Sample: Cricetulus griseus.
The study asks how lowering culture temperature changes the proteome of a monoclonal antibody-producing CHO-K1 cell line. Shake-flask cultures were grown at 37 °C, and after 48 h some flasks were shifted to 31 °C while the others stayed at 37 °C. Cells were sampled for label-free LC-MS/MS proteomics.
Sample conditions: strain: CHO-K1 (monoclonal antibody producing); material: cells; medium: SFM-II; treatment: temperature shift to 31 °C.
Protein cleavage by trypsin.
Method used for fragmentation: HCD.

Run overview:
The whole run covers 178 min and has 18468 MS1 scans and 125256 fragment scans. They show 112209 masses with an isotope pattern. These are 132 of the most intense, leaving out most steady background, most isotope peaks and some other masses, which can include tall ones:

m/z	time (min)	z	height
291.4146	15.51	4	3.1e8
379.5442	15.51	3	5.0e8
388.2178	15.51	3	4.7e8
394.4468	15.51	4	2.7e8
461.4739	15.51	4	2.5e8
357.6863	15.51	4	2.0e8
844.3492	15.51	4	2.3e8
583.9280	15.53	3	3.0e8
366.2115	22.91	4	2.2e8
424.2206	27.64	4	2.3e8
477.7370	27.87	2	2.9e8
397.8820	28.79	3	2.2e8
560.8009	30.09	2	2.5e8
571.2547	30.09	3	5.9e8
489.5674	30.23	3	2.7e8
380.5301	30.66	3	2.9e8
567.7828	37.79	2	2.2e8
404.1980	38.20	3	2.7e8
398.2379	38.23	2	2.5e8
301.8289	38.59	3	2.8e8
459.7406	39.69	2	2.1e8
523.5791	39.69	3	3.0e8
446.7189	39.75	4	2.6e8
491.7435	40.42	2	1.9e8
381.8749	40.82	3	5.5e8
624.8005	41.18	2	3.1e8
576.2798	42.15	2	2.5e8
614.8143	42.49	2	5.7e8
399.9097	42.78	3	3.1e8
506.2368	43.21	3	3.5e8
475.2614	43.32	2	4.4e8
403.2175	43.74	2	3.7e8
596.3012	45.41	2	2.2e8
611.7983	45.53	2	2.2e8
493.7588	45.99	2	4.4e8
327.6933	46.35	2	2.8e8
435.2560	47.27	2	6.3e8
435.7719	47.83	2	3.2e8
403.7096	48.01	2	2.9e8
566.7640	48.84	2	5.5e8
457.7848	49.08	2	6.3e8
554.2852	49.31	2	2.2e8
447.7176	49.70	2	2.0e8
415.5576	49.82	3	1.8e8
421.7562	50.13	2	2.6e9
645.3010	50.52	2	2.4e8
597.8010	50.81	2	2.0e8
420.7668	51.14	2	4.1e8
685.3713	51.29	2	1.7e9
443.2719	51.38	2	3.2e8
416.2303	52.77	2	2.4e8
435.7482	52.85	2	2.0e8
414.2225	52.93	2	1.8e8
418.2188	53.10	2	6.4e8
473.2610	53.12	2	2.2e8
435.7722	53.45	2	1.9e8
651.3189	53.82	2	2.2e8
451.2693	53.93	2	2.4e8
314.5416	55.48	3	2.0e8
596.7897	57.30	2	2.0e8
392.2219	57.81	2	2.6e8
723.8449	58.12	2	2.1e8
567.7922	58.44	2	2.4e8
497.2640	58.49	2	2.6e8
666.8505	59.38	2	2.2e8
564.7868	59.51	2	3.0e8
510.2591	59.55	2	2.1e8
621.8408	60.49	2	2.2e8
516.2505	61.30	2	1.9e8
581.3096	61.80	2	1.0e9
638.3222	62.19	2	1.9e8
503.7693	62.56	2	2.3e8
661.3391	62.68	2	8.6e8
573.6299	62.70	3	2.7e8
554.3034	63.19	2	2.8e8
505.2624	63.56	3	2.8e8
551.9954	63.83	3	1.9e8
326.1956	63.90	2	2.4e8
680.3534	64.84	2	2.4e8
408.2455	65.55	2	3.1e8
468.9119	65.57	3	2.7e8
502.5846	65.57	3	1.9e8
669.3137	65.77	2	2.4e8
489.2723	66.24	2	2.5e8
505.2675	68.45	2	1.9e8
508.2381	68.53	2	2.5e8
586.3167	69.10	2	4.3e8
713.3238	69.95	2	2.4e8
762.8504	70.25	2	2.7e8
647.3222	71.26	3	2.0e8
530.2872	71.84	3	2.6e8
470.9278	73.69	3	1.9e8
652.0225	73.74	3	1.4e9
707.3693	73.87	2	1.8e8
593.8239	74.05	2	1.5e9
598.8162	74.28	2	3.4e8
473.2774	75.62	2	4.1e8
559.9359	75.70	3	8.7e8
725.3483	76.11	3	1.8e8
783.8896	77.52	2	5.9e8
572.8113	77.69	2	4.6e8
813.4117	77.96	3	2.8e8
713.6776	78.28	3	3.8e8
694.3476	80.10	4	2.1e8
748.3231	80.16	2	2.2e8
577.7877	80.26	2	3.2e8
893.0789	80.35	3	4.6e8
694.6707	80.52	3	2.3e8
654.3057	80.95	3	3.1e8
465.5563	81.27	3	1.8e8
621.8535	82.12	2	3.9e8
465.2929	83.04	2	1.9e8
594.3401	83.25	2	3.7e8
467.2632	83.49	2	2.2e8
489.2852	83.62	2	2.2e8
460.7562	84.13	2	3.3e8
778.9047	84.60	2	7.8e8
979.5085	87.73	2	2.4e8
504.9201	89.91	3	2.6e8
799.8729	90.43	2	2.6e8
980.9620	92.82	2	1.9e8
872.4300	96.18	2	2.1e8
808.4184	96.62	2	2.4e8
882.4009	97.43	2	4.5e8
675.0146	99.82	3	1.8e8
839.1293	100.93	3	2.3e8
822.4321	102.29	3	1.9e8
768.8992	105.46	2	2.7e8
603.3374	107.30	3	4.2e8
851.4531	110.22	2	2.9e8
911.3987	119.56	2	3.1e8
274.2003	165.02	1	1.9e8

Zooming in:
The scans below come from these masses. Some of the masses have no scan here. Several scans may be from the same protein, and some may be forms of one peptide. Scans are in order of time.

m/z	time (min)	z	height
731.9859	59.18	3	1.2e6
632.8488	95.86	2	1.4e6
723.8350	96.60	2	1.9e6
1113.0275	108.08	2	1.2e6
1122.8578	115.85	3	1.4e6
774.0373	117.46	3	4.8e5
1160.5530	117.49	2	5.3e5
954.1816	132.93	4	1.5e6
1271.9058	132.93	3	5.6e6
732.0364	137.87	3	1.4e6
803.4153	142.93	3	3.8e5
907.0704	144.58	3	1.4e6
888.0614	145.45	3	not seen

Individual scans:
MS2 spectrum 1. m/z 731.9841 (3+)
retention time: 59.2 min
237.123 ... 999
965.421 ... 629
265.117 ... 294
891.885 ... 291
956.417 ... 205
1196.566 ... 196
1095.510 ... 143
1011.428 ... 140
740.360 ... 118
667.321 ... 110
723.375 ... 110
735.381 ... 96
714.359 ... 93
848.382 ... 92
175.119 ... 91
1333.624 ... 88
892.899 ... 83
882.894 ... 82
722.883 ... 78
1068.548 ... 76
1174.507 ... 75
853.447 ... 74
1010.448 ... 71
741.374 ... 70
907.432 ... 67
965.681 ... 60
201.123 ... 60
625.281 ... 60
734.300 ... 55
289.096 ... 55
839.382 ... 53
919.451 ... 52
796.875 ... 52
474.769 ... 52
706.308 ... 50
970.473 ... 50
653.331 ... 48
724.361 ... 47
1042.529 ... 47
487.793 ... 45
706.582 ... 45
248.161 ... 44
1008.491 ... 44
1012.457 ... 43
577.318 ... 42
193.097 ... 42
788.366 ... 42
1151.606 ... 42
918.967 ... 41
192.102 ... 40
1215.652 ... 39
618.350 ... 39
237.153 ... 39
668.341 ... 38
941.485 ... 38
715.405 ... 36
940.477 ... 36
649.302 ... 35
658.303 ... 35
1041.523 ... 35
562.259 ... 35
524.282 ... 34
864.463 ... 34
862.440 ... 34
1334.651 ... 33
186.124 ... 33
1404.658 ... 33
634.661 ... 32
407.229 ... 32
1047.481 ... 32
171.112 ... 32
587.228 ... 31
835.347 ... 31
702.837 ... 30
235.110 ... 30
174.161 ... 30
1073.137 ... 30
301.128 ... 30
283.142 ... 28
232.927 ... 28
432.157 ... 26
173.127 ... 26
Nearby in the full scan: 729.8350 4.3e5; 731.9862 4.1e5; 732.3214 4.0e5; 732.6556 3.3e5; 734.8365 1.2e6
Interpretation: TYFSCTSAHTSTGDGTAMVTR 99%
Source protein: Succinate dehydrogenase [ubiquinone] flavoprotein subunit, mitochondrial (Sdha, A0A3L7I877)
Annotated peaks: y1 = 175.119, y5 = 577.318, y7 = 735.381, y9 = 907.432, y10 = 1008.491, y11 = 1095.510, y12 = 1196.566, y13 = 1333.624, y13^2 = 667.321, y14 = 1404.658, y14^2 = 702.837, y16^2 = 796.875, y17^2 = 848.382, y18^2 = 891.885, y19^2 = 965.421, b2 = 265.117, y13-H2O^2 = 658.303, y16-NH3^2 = 788.366, y17-H2O^2 = 839.382, y18-H2O^2 = 882.894, y19-H2O^2 = 956.417, a2 = 237.123, int VT = 201.123, int FS = 235.110

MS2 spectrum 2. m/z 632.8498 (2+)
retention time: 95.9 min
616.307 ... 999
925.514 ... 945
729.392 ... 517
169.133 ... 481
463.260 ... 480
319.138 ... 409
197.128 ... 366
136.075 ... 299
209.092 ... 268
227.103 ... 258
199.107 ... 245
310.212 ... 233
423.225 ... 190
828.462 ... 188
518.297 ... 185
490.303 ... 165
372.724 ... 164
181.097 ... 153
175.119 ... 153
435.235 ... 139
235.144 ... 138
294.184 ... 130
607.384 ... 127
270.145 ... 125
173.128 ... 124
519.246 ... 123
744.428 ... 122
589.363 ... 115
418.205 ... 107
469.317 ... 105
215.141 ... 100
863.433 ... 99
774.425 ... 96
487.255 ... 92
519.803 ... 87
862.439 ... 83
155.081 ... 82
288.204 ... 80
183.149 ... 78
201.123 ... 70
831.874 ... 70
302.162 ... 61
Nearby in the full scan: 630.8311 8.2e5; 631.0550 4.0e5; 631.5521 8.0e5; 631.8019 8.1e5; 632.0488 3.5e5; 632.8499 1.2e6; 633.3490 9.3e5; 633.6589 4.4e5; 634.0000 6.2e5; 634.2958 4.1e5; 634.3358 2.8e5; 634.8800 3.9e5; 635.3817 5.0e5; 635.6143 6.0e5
Interpretation: EPIPVLPTVHY 99%
Source protein: Succinate dehydrogenase [ubiquinone] flavoprotein subunit, mitochondrial (Sdha, A0A3L7I877)
Annotated peaks: y2 = 319.138, y3 = 418.205, y5 = 616.307, y6 = 729.392, y7 = 828.462, y8 = 925.514, y8^2 = 463.260, y9^2 = 519.803, b2 = 227.103, b2-H2O = 209.092, b5-H2O = 518.297, a2 = 199.107, int PV-CO = 169.133, int TV-CO = 173.128, int PV = 197.128, int TV = 201.123, int IPV = 310.212, int PTVH = 435.235, int PVLPTV = 607.384, immonium Y = 136.075

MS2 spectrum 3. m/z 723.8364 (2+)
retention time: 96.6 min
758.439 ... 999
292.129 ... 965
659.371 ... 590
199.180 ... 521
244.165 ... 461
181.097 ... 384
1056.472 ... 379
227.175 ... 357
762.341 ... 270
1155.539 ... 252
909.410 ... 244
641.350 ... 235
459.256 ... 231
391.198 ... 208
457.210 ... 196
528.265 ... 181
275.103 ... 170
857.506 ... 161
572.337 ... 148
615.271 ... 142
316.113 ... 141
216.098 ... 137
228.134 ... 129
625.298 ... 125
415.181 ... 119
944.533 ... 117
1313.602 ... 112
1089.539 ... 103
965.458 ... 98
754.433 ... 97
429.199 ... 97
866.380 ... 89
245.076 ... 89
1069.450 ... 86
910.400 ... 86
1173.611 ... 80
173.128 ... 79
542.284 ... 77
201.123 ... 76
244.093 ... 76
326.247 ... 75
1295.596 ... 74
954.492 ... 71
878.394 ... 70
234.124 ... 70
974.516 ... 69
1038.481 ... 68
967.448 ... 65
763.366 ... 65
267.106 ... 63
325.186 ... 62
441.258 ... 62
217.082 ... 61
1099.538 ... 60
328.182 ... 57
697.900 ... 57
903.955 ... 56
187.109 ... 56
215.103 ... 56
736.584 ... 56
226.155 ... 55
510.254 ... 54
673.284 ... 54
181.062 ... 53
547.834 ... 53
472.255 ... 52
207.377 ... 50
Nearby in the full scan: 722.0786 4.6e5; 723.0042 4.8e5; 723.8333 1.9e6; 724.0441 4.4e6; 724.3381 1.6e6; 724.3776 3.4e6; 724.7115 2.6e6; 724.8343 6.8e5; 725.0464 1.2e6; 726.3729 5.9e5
Interpretation: no peptide assigned

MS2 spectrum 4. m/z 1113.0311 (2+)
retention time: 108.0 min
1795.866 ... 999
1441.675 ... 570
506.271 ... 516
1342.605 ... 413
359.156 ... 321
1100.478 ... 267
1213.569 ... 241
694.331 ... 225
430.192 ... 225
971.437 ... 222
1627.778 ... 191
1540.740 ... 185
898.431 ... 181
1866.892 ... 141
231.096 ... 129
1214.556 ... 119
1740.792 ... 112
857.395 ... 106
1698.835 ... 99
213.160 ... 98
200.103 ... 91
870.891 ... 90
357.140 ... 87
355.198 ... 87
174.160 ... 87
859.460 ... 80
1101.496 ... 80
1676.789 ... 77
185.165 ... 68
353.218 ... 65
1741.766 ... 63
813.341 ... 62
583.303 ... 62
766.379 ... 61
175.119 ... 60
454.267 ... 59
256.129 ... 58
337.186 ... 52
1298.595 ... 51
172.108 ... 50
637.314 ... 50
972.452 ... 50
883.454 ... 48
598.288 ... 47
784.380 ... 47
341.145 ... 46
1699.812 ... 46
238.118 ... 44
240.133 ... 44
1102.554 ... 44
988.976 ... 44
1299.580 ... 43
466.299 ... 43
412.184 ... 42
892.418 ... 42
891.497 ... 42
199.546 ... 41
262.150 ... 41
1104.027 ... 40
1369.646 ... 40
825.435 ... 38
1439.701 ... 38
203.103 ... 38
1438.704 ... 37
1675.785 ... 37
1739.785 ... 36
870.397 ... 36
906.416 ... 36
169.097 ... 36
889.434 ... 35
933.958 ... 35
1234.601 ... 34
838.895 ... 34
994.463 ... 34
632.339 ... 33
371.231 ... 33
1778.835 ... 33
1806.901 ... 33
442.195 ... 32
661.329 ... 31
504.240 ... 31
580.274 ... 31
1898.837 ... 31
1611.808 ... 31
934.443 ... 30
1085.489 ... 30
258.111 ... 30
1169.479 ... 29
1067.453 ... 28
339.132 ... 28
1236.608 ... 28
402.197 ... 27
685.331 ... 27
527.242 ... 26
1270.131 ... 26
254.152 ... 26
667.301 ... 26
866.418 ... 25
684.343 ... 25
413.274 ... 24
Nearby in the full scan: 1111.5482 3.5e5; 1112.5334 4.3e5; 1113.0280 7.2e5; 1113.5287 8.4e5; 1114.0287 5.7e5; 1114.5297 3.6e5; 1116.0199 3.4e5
Interpretation: TEQAPASVVELENYGMPFSR 99%
Source protein: Succinate dehydrogenase [ubiquinone] flavoprotein subunit, mitochondrial (Sdha, A0A3L7I877)
Annotated peaks: y1 = 175.119, y2 = 262.150, y4 = 506.271, y5 = 637.314, y6 = 694.331, y7 = 857.395, y8 = 971.437, y9 = 1100.478, y10 = 1213.569, y11 = 1342.605, y12 = 1441.675, y13 = 1540.740, y14 = 1627.778, y16 = 1795.866, y16^2 = 898.431, y17 = 1866.892, y17^2 = 933.958, b2 = 231.096, b3 = 359.156, b4 = 430.192, b5 = 527.242, b6 = 598.288, b8 = 784.380, b9 = 883.454, y16-NH3 = 1778.835, y16-H2O^2 = 889.434, y18-H2O^2 = 988.976, b3-H2O = 341.145, b4-H2O = 412.184, b6-H2O = 580.274, b7-H2O = 667.301, b8-H2O = 766.379, b9-NH3 = 866.418, b12-H2O = 1236.608, a2 = 203.103, a4 = 402.197, prec-H2O^2 = 1104.027, int AP = 169.097, int QA-CO = 172.108, int QA = 200.103, int PAS-H2O = 238.118, int APA = 240.133, int PAS = 256.129, int PASV = 355.198, int PASVV = 454.267, int PASVVE = 583.303

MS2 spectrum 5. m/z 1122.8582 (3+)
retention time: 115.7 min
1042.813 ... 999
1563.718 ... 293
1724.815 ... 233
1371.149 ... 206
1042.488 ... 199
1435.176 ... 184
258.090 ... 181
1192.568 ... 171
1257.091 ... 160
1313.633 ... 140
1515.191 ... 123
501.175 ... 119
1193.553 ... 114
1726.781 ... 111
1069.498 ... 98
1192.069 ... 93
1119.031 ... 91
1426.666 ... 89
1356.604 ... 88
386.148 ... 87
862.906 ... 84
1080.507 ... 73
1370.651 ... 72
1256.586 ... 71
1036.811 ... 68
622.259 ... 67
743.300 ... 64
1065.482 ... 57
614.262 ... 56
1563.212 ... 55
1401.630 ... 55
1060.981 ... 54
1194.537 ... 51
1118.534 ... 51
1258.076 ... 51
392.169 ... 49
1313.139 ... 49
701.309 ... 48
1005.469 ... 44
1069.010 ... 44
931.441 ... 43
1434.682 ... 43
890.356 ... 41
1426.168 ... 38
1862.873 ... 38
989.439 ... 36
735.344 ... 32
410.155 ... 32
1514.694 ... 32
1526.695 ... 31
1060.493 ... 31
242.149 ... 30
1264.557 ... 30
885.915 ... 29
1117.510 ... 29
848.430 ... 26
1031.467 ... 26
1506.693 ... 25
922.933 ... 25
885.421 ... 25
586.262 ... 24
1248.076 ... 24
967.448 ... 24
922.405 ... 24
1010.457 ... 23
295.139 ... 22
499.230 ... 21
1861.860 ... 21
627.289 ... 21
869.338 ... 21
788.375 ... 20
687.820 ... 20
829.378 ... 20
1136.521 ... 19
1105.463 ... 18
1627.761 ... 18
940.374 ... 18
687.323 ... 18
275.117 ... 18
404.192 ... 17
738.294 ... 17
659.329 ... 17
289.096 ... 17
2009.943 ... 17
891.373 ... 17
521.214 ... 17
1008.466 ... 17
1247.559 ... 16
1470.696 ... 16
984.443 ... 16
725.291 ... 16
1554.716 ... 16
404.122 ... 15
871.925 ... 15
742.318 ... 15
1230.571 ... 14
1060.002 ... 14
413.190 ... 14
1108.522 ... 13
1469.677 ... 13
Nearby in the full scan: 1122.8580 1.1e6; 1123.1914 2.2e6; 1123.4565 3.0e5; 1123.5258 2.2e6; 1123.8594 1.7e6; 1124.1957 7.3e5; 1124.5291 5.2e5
Interpretation: AGLPC(cam)QDLEFVQFHPTGIYGAGC(cam)LITEGC(cam)R 99%
Source protein: Succinate dehydrogenase [ubiquinone] flavoprotein subunit, mitochondrial (Sdha, A0A3L7I877)
Annotated peaks: y3 = 392.169, y4 = 521.214, y5 = 622.259, y6 = 735.344, y7 = 848.430, y8 = 1008.466, y9 = 1065.482, y10 = 1136.521, y11 = 1193.553, y12 = 1356.604, y13 = 1469.677, y14 = 1526.695, y15 = 1627.761, y16 = 1724.815, y16^2 = 862.906, y17 = 1861.860, y17^2 = 931.441, y19^2 = 1069.010, y20^2 = 1118.534, y21^2 = 1192.069, y22^2 = 1256.586, y23^2 = 1313.139, y24^2 = 1370.651, y25^2 = 1434.682, y26^2 = 1514.694, y27^2 = 1563.212, b3 = 242.149, b5 = 499.230, b6 = 627.289, b7 = 742.318, b9 = 984.443, b11 = 1230.571, y17-NH3^2 = 922.933, y19-H2O^2 = 1060.002, y19-NH3^2 = 1060.493, y22-NH3^2 = 1248.076, y25-NH3^2 = 1426.168, y27-NH3^2 = 1554.716, b7-NH3 = 725.291, int AGC(cam) = 289.096, int PC(cam)Q = 386.148, int C(cam)QD = 404.122, int QFH = 413.190, int PC(cam)QD = 501.175, int PC(cam)QDL = 614.262, int PC(cam)QDLE = 743.300, y20^2+i = 1119.031, y21^2+i = 1192.568, y22^2+i = 1257.091, y23^2+i = 1313.633, y24^2+i = 1371.149, y25-NH3^2+i = 1426.666, y17+i = 1862.873

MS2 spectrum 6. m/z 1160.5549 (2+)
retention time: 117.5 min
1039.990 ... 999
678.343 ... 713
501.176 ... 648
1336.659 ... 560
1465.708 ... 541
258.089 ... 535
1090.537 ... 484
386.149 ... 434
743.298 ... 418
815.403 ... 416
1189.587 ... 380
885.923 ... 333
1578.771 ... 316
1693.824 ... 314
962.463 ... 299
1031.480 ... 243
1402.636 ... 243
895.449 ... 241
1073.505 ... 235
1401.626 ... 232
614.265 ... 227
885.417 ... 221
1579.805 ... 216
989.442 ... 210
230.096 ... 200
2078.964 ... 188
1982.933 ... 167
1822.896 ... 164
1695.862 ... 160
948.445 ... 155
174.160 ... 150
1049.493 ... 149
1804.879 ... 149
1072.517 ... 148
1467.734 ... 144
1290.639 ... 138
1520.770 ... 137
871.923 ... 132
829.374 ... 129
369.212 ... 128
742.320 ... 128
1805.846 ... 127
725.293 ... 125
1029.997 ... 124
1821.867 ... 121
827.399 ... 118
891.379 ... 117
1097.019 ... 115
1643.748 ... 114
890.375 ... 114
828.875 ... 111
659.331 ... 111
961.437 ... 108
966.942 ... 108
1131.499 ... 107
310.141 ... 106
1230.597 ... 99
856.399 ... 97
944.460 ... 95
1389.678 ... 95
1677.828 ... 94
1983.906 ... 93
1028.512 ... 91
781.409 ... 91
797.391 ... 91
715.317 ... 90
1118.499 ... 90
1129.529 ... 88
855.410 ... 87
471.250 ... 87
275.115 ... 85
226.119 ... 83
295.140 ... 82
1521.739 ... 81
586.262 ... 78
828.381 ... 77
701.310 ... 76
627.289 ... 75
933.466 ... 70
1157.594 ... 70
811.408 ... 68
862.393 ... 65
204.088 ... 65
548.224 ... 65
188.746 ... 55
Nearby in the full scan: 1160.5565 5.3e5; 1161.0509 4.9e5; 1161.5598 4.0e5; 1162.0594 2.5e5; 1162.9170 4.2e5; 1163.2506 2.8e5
Against scan 5, this peptide measures about 1046.46 Da lighter. Shared peaks include scan 5's b6, b7 and b11. Shifted by that mass, divided by the ion's charge: scan 5's y12 to 310.141 (y3 here), y16 to 678.343 (y7 here), y17 to 815.403 (y8 here), y27^2 to 1039.990 (y18^2 here).
Interpretation: AGLPC(cam)QDLEFVQFHPTGIYGA 99%
Source protein: Succinate dehydrogenase [ubiquinone] flavoprotein subunit, mitochondrial (Sdha, A0A3L7I877)
Annotated peaks: y3 = 310.141, y7 = 678.343, y8 = 815.403, y9 = 962.463, y10 = 1090.537, y11 = 1189.587, y12 = 1336.659, y13 = 1465.708, y14 = 1578.771, y15 = 1693.824, y16 = 1821.867, y18 = 2078.964, y18^2 = 1039.990, b6 = 627.289, b7 = 742.320, b8 = 855.410, b10 = 1131.499, b11 = 1230.597, y8-H2O = 797.391, y9-H2O = 944.460, y10-H2O = 1072.517, y10-NH3 = 1073.505, y16-NH3 = 1804.879, y18-NH3^2 = 1031.480, b7-NH3 = 725.293, int PC(cam)-CO = 230.096, int PC(cam) = 258.089, int PTGI = 369.212, int PC(cam)Q = 386.149, int PC(cam)QD = 501.176, int PC(cam)QDLE = 743.298

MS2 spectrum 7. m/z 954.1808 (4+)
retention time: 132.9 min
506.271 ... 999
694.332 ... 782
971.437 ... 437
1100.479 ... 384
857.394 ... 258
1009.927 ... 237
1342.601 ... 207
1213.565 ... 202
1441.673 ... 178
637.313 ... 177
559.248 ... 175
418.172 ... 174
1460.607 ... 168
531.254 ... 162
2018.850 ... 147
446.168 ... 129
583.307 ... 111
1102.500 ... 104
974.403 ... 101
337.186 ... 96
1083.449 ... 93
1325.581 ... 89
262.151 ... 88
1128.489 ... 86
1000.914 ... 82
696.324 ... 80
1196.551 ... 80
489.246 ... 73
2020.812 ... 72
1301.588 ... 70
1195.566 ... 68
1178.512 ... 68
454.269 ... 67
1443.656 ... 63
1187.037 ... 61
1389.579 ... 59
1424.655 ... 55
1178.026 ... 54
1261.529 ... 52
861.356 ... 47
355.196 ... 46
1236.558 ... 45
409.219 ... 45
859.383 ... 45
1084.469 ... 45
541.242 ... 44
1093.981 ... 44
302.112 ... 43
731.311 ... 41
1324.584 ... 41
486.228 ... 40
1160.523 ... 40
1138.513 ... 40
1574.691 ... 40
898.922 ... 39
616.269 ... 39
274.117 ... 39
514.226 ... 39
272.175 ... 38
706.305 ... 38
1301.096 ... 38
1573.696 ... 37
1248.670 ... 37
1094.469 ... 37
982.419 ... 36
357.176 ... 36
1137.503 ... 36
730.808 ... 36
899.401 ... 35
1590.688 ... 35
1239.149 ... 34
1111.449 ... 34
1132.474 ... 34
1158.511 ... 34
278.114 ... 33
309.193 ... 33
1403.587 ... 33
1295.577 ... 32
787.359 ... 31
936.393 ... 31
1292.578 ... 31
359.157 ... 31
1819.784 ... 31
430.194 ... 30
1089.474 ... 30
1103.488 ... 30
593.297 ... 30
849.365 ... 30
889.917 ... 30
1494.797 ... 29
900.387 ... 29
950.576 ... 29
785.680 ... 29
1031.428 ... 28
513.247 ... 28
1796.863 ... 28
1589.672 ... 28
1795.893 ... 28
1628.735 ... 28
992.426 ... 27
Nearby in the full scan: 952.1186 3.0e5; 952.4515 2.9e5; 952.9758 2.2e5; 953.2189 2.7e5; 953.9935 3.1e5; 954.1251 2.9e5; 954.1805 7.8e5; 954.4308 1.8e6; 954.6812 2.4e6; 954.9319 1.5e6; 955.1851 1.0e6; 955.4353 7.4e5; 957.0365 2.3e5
Compared with scan 4, this peptide measures about 1588.65 Da heavier. Shared peaks include scan 4's y6, y7, y8, y9, y10, y11, y12 and y16. Moved by the same mass: scan 4's b4 to 2018.850 (b18 here).
Interpretation: GSDWLGDQDAIHYMTEQAPASVVELENYGMPFSR 99%
Source protein: Succinate dehydrogenase [ubiquinone] flavoprotein subunit, mitochondrial (Sdha, A0A3L7I877)
Annotated peaks: y2 = 262.151, y3 = 409.219, y4 = 506.271, y5 = 637.313, y6 = 694.332, y7 = 857.394, y8 = 971.437, y8^2 = 486.228, y9 = 1100.479, y10 = 1213.565, y11 = 1342.601, y12 = 1441.673, y16 = 1795.893, b4 = 446.168, b5 = 559.248, b6 = 616.269, b7 = 731.311, b9 = 974.403, b11 = 1158.511, b12 = 1295.577, b14 = 1589.672, b16 = 1819.784, b18 = 2018.850, b18^2 = 1009.927, b20^2 = 1093.981, b21^2 = 1137.503, b22^2 = 1187.037, b23^2 = 1236.558, b24^2 = 1301.096, y4-NH3 = 489.246, y9-NH3 = 1083.449, y10-H2O = 1195.566, y10-NH3 = 1196.551, y11-H2O = 1324.584, y11-NH3 = 1325.581, y12-NH3 = 1424.655, y16-NH3^2 = 889.917, b5-H2O = 541.242, b18-H2O^2 = 1000.914, b21-H2O^2 = 1128.489, b22-H2O^2 = 1178.026, b22-NH3^2 = 1178.512, b24-NH3^2 = 1292.578, a4 = 418.172, a5 = 531.254, int DW-CO = 274.117, int NY = 278.114, int DW = 302.112, int PASV = 355.196, int LEN = 357.176, int TEQ = 359.157, int TEQA = 430.194, int PASVV = 454.269, int PASVVE = 583.307, b24^2+i = 1301.588, b14+i = 1590.688

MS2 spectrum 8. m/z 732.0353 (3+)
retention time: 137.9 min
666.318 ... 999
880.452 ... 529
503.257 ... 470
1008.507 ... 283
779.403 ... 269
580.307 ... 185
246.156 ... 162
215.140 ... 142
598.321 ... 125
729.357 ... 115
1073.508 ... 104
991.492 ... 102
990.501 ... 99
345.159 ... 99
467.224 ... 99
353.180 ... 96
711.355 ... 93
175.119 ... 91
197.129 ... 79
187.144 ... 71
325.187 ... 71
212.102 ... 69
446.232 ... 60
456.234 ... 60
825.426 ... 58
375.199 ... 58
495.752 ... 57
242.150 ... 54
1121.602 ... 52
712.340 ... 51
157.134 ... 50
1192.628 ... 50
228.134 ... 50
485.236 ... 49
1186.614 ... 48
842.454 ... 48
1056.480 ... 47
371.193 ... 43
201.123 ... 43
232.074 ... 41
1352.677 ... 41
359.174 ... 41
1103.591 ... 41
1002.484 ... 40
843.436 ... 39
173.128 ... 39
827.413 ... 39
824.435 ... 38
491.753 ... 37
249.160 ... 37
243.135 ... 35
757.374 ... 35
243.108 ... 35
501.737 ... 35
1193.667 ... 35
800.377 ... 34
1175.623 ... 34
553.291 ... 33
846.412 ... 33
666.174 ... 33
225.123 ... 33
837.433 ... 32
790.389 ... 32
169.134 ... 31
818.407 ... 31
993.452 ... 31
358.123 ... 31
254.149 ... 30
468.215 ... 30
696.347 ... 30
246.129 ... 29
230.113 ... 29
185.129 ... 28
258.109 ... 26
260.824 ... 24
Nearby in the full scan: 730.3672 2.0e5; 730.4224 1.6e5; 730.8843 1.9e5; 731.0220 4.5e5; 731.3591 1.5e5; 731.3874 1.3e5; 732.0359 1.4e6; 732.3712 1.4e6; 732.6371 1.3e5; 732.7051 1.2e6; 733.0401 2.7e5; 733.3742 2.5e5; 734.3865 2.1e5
Interpretation: ELQNLMLC(cam)ALQTIYGAEAR 99%
Source protein: Succinate dehydrogenase [ubiquinone] flavoprotein subunit, mitochondrial (Sdha, A0A3L7I877)
Annotated peaks: y1 = 175.119, y2 = 246.156, y3 = 375.199, y4 = 446.232, y5 = 503.257, y6 = 666.318, y7 = 779.403, y8 = 880.452, y9 = 1008.507, y10 = 1121.602, y11 = 1192.628, y12 = 1352.677, b2 = 243.135, b3 = 371.193, b4 = 485.236, b5 = 598.321, b6 = 729.357, b7 = 842.454, b8 = 1002.484, b9 = 1073.508, b10 = 1186.614, y9-H2O = 990.501, y9-NH3 = 991.492, y9-H2O^2 = 495.752, y10-H2O = 1103.591, y11-NH3 = 1175.623, y14-NH3^2 = 790.389, b2-H2O = 225.123, b3-H2O = 353.180, b4-H2O = 467.224, b4-NH3 = 468.215, b5-H2O = 580.307, b6-H2O = 711.355, b6-NH3 = 712.340, b7-H2O = 824.435, b7-NH3 = 825.426, b9-NH3 = 1056.480, a2 = 215.140, int AL-CO = 157.134, int AL = 185.129, int QT-H2O = 212.102, int NL = 228.134, int QT = 230.113, int C(cam)A = 232.074, int LQ = 242.150, int QN = 243.108, int GAE = 258.109, int LC(cam)A = 345.159, int NLM = 359.174

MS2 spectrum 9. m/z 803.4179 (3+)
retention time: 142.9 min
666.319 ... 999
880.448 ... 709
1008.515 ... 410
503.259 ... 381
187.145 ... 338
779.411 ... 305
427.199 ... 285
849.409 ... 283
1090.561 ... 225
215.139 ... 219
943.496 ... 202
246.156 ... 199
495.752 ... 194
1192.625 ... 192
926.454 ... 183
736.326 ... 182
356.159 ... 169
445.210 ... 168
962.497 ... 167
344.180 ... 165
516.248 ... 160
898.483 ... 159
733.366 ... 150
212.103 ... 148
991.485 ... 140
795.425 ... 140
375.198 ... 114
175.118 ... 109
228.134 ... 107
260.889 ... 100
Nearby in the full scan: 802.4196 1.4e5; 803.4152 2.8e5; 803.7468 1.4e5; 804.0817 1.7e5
Compared with scan 8, the neutral mass is about 214.15 Da heavier. Recurring here: scan 8's y2, y3, y5, y6, y7, y8, y9 and y11. Moved by the same mass: scan 8's b6 to 943.496 (b8 here).
Interpretation: TLELQNLMLC(cam)ALQTIYGAEAR 99%
Source protein: Succinate dehydrogenase [ubiquinone] flavoprotein subunit, mitochondrial (Sdha, A0A3L7I877)
Annotated peaks: y1 = 175.118, y2 = 246.156, y3 = 375.198, y5 = 503.259, y6 = 666.319, y7 = 779.411, y8 = 880.448, y9 = 1008.515, y11 = 1192.625, y13^2 = 733.366, b2 = 215.139, b3 = 344.180, b8 = 943.496, y9-NH3 = 991.485, y9-H2O^2 = 495.752, b7-NH3 = 795.425, b8-NH3 = 926.454, a2 = 187.145, int NL = 228.134

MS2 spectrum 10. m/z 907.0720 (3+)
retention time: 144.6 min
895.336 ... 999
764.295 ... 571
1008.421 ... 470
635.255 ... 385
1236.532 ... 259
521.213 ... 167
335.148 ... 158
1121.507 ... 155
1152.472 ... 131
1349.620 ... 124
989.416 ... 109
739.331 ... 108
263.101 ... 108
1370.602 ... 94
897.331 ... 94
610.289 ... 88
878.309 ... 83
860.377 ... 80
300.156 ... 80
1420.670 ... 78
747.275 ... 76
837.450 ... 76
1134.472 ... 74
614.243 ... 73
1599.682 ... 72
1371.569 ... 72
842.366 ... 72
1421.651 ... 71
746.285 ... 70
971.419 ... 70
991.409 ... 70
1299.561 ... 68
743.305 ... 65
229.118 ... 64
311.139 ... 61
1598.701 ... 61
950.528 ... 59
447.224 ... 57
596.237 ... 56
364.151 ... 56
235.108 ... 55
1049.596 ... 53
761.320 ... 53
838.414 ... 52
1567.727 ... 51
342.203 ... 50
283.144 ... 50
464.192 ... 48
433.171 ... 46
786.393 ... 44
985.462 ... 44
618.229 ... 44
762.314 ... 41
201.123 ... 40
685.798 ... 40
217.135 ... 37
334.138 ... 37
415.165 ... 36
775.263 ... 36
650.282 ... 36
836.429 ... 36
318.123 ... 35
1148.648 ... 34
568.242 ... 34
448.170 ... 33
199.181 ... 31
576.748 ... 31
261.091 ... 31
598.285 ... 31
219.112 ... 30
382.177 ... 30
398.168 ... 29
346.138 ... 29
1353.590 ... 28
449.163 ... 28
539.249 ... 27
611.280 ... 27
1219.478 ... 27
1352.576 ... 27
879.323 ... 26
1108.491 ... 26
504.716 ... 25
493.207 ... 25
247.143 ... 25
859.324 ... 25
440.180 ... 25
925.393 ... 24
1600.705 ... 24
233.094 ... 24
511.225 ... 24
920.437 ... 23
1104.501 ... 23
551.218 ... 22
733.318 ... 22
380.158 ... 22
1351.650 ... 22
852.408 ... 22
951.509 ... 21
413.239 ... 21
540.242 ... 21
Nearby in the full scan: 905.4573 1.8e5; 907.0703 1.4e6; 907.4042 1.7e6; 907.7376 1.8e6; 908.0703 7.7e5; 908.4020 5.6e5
Interpretation: FDTSYFVEYFALDLLMENGEC(cam)R 99%
Source protein: Succinate dehydrogenase [ubiquinone] flavoprotein subunit, mitochondrial (Sdha, A0A3L7I877)
Annotated peaks: y2 = 335.148, y3 = 464.192, y4 = 521.213, y5 = 635.255, y6 = 764.295, y7 = 895.336, y7^2 = 448.170, y8 = 1008.421, y8^2 = 504.716, y9 = 1121.507, y10 = 1236.532, y11 = 1349.620, y12 = 1420.670, y13 = 1567.727, b2 = 263.101, b3 = 364.151, b5 = 614.243, b6 = 761.320, b7 = 860.377, b8 = 989.416, b9 = 1152.472, b10 = 1299.561, b11 = 1370.602, b13 = 1598.701, y2-NH3 = 318.123, y5-NH3 = 618.229, y6-H2O = 746.285, y6-NH3 = 747.275, y7-NH3 = 878.309, y8-NH3 = 991.409, b3-H2O = 346.138, b4-H2O = 433.171, b5-H2O = 596.237, b6-H2O = 743.305, b7-H2O = 842.366, b8-H2O = 971.419, b9-H2O = 1134.472, b11-H2O = 1352.576, a2 = 235.108, a6 = 733.318, int VE-CO = 201.123, int FA = 219.112, int VE = 229.118, int ME-CO = 233.094, int FV = 247.143, int ME = 261.091, int YF-CO = 283.144, int ALD = 300.156, int YF = 311.139, int LDL = 342.203, int SYF-H2O = 380.158, int YFA = 382.177, int SYF = 398.168, int ALDL = 413.239, int EYF = 440.180, int FALD = 447.224, int YFVE = 539.249, b11-H2O+i = 1353.590

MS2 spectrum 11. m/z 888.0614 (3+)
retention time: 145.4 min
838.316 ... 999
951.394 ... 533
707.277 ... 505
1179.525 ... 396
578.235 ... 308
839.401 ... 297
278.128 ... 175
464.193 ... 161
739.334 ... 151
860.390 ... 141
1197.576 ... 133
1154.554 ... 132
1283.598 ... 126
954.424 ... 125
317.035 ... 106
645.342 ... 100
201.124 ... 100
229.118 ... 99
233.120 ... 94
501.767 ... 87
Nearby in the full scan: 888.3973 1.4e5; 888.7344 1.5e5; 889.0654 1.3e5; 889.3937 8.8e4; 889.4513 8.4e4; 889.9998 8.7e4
Relative to scan 10, the neutral mass is about 57.03 Da lighter. Shared peaks include that scan's b7. Moved by the same mass: that scan's y5 to 578.235, y6 to 707.277, y7 to 838.316, y8 to 951.394, y10 to 1179.525.
Interpretation: FDTSYFVEYFALDLLMENGECR 90%
Source protein: Succinate dehydrogenase [ubiquinone] flavoprotein subunit, mitochondrial (Sdha, A0A3L7I877)
Annotated peaks: y2 = 278.128, y4 = 464.193, y5 = 578.235, y6 = 707.277, y7 = 838.316, y8 = 951.394, y10 = 1179.525, b7 = 860.390, int VE-CO = 201.124, int VE = 229.118

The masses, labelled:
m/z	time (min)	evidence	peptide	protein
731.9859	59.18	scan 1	TYFSCTSAHTSTGDGTAMVTR	Sdha
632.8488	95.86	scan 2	EPIPVLPTVHY	Sdha
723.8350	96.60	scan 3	unassigned	-
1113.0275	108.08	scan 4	TEQAPASVVELENYGMPFSR	Sdha
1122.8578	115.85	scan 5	AGLPC(cam)QDLEFVQFHPTGIYGAGC(cam)LITEGC(cam)R	Sdha
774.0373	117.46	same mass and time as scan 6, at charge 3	AGLPC(cam)QDLEFVQFHPTGIYGA	Sdha
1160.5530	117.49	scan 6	AGLPC(cam)QDLEFVQFHPTGIYGA	Sdha
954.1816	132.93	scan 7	GSDWLGDQDAIHYMTEQAPASVVELENYGMPFSR	Sdha
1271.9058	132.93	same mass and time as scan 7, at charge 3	GSDWLGDQDAIHYMTEQAPASVVELENYGMPFSR	Sdha
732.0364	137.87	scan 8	ELQNLMLC(cam)ALQTIYGAEAR	Sdha
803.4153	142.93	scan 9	TLELQNLMLC(cam)ALQTIYGAEAR	Sdha
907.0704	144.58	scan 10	FDTSYFVEYFALDLLMENGEC(cam)R	Sdha
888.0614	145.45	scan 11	FDTSYFVEYFALDLLMENGECR	Sdha

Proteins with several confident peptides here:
- Scans 1, 2, 4, 5, 6, 7, 8, 9, 10 and 11: 9 peptides of Succinate dehydrogenase [ubiquinone] flavoprotein subunit, mitochondrial (Sdha, A0A3L7I877). These scans cover residues 129-162, 211-232, 262-312, 398-408 and 565-585 of its 664 residues.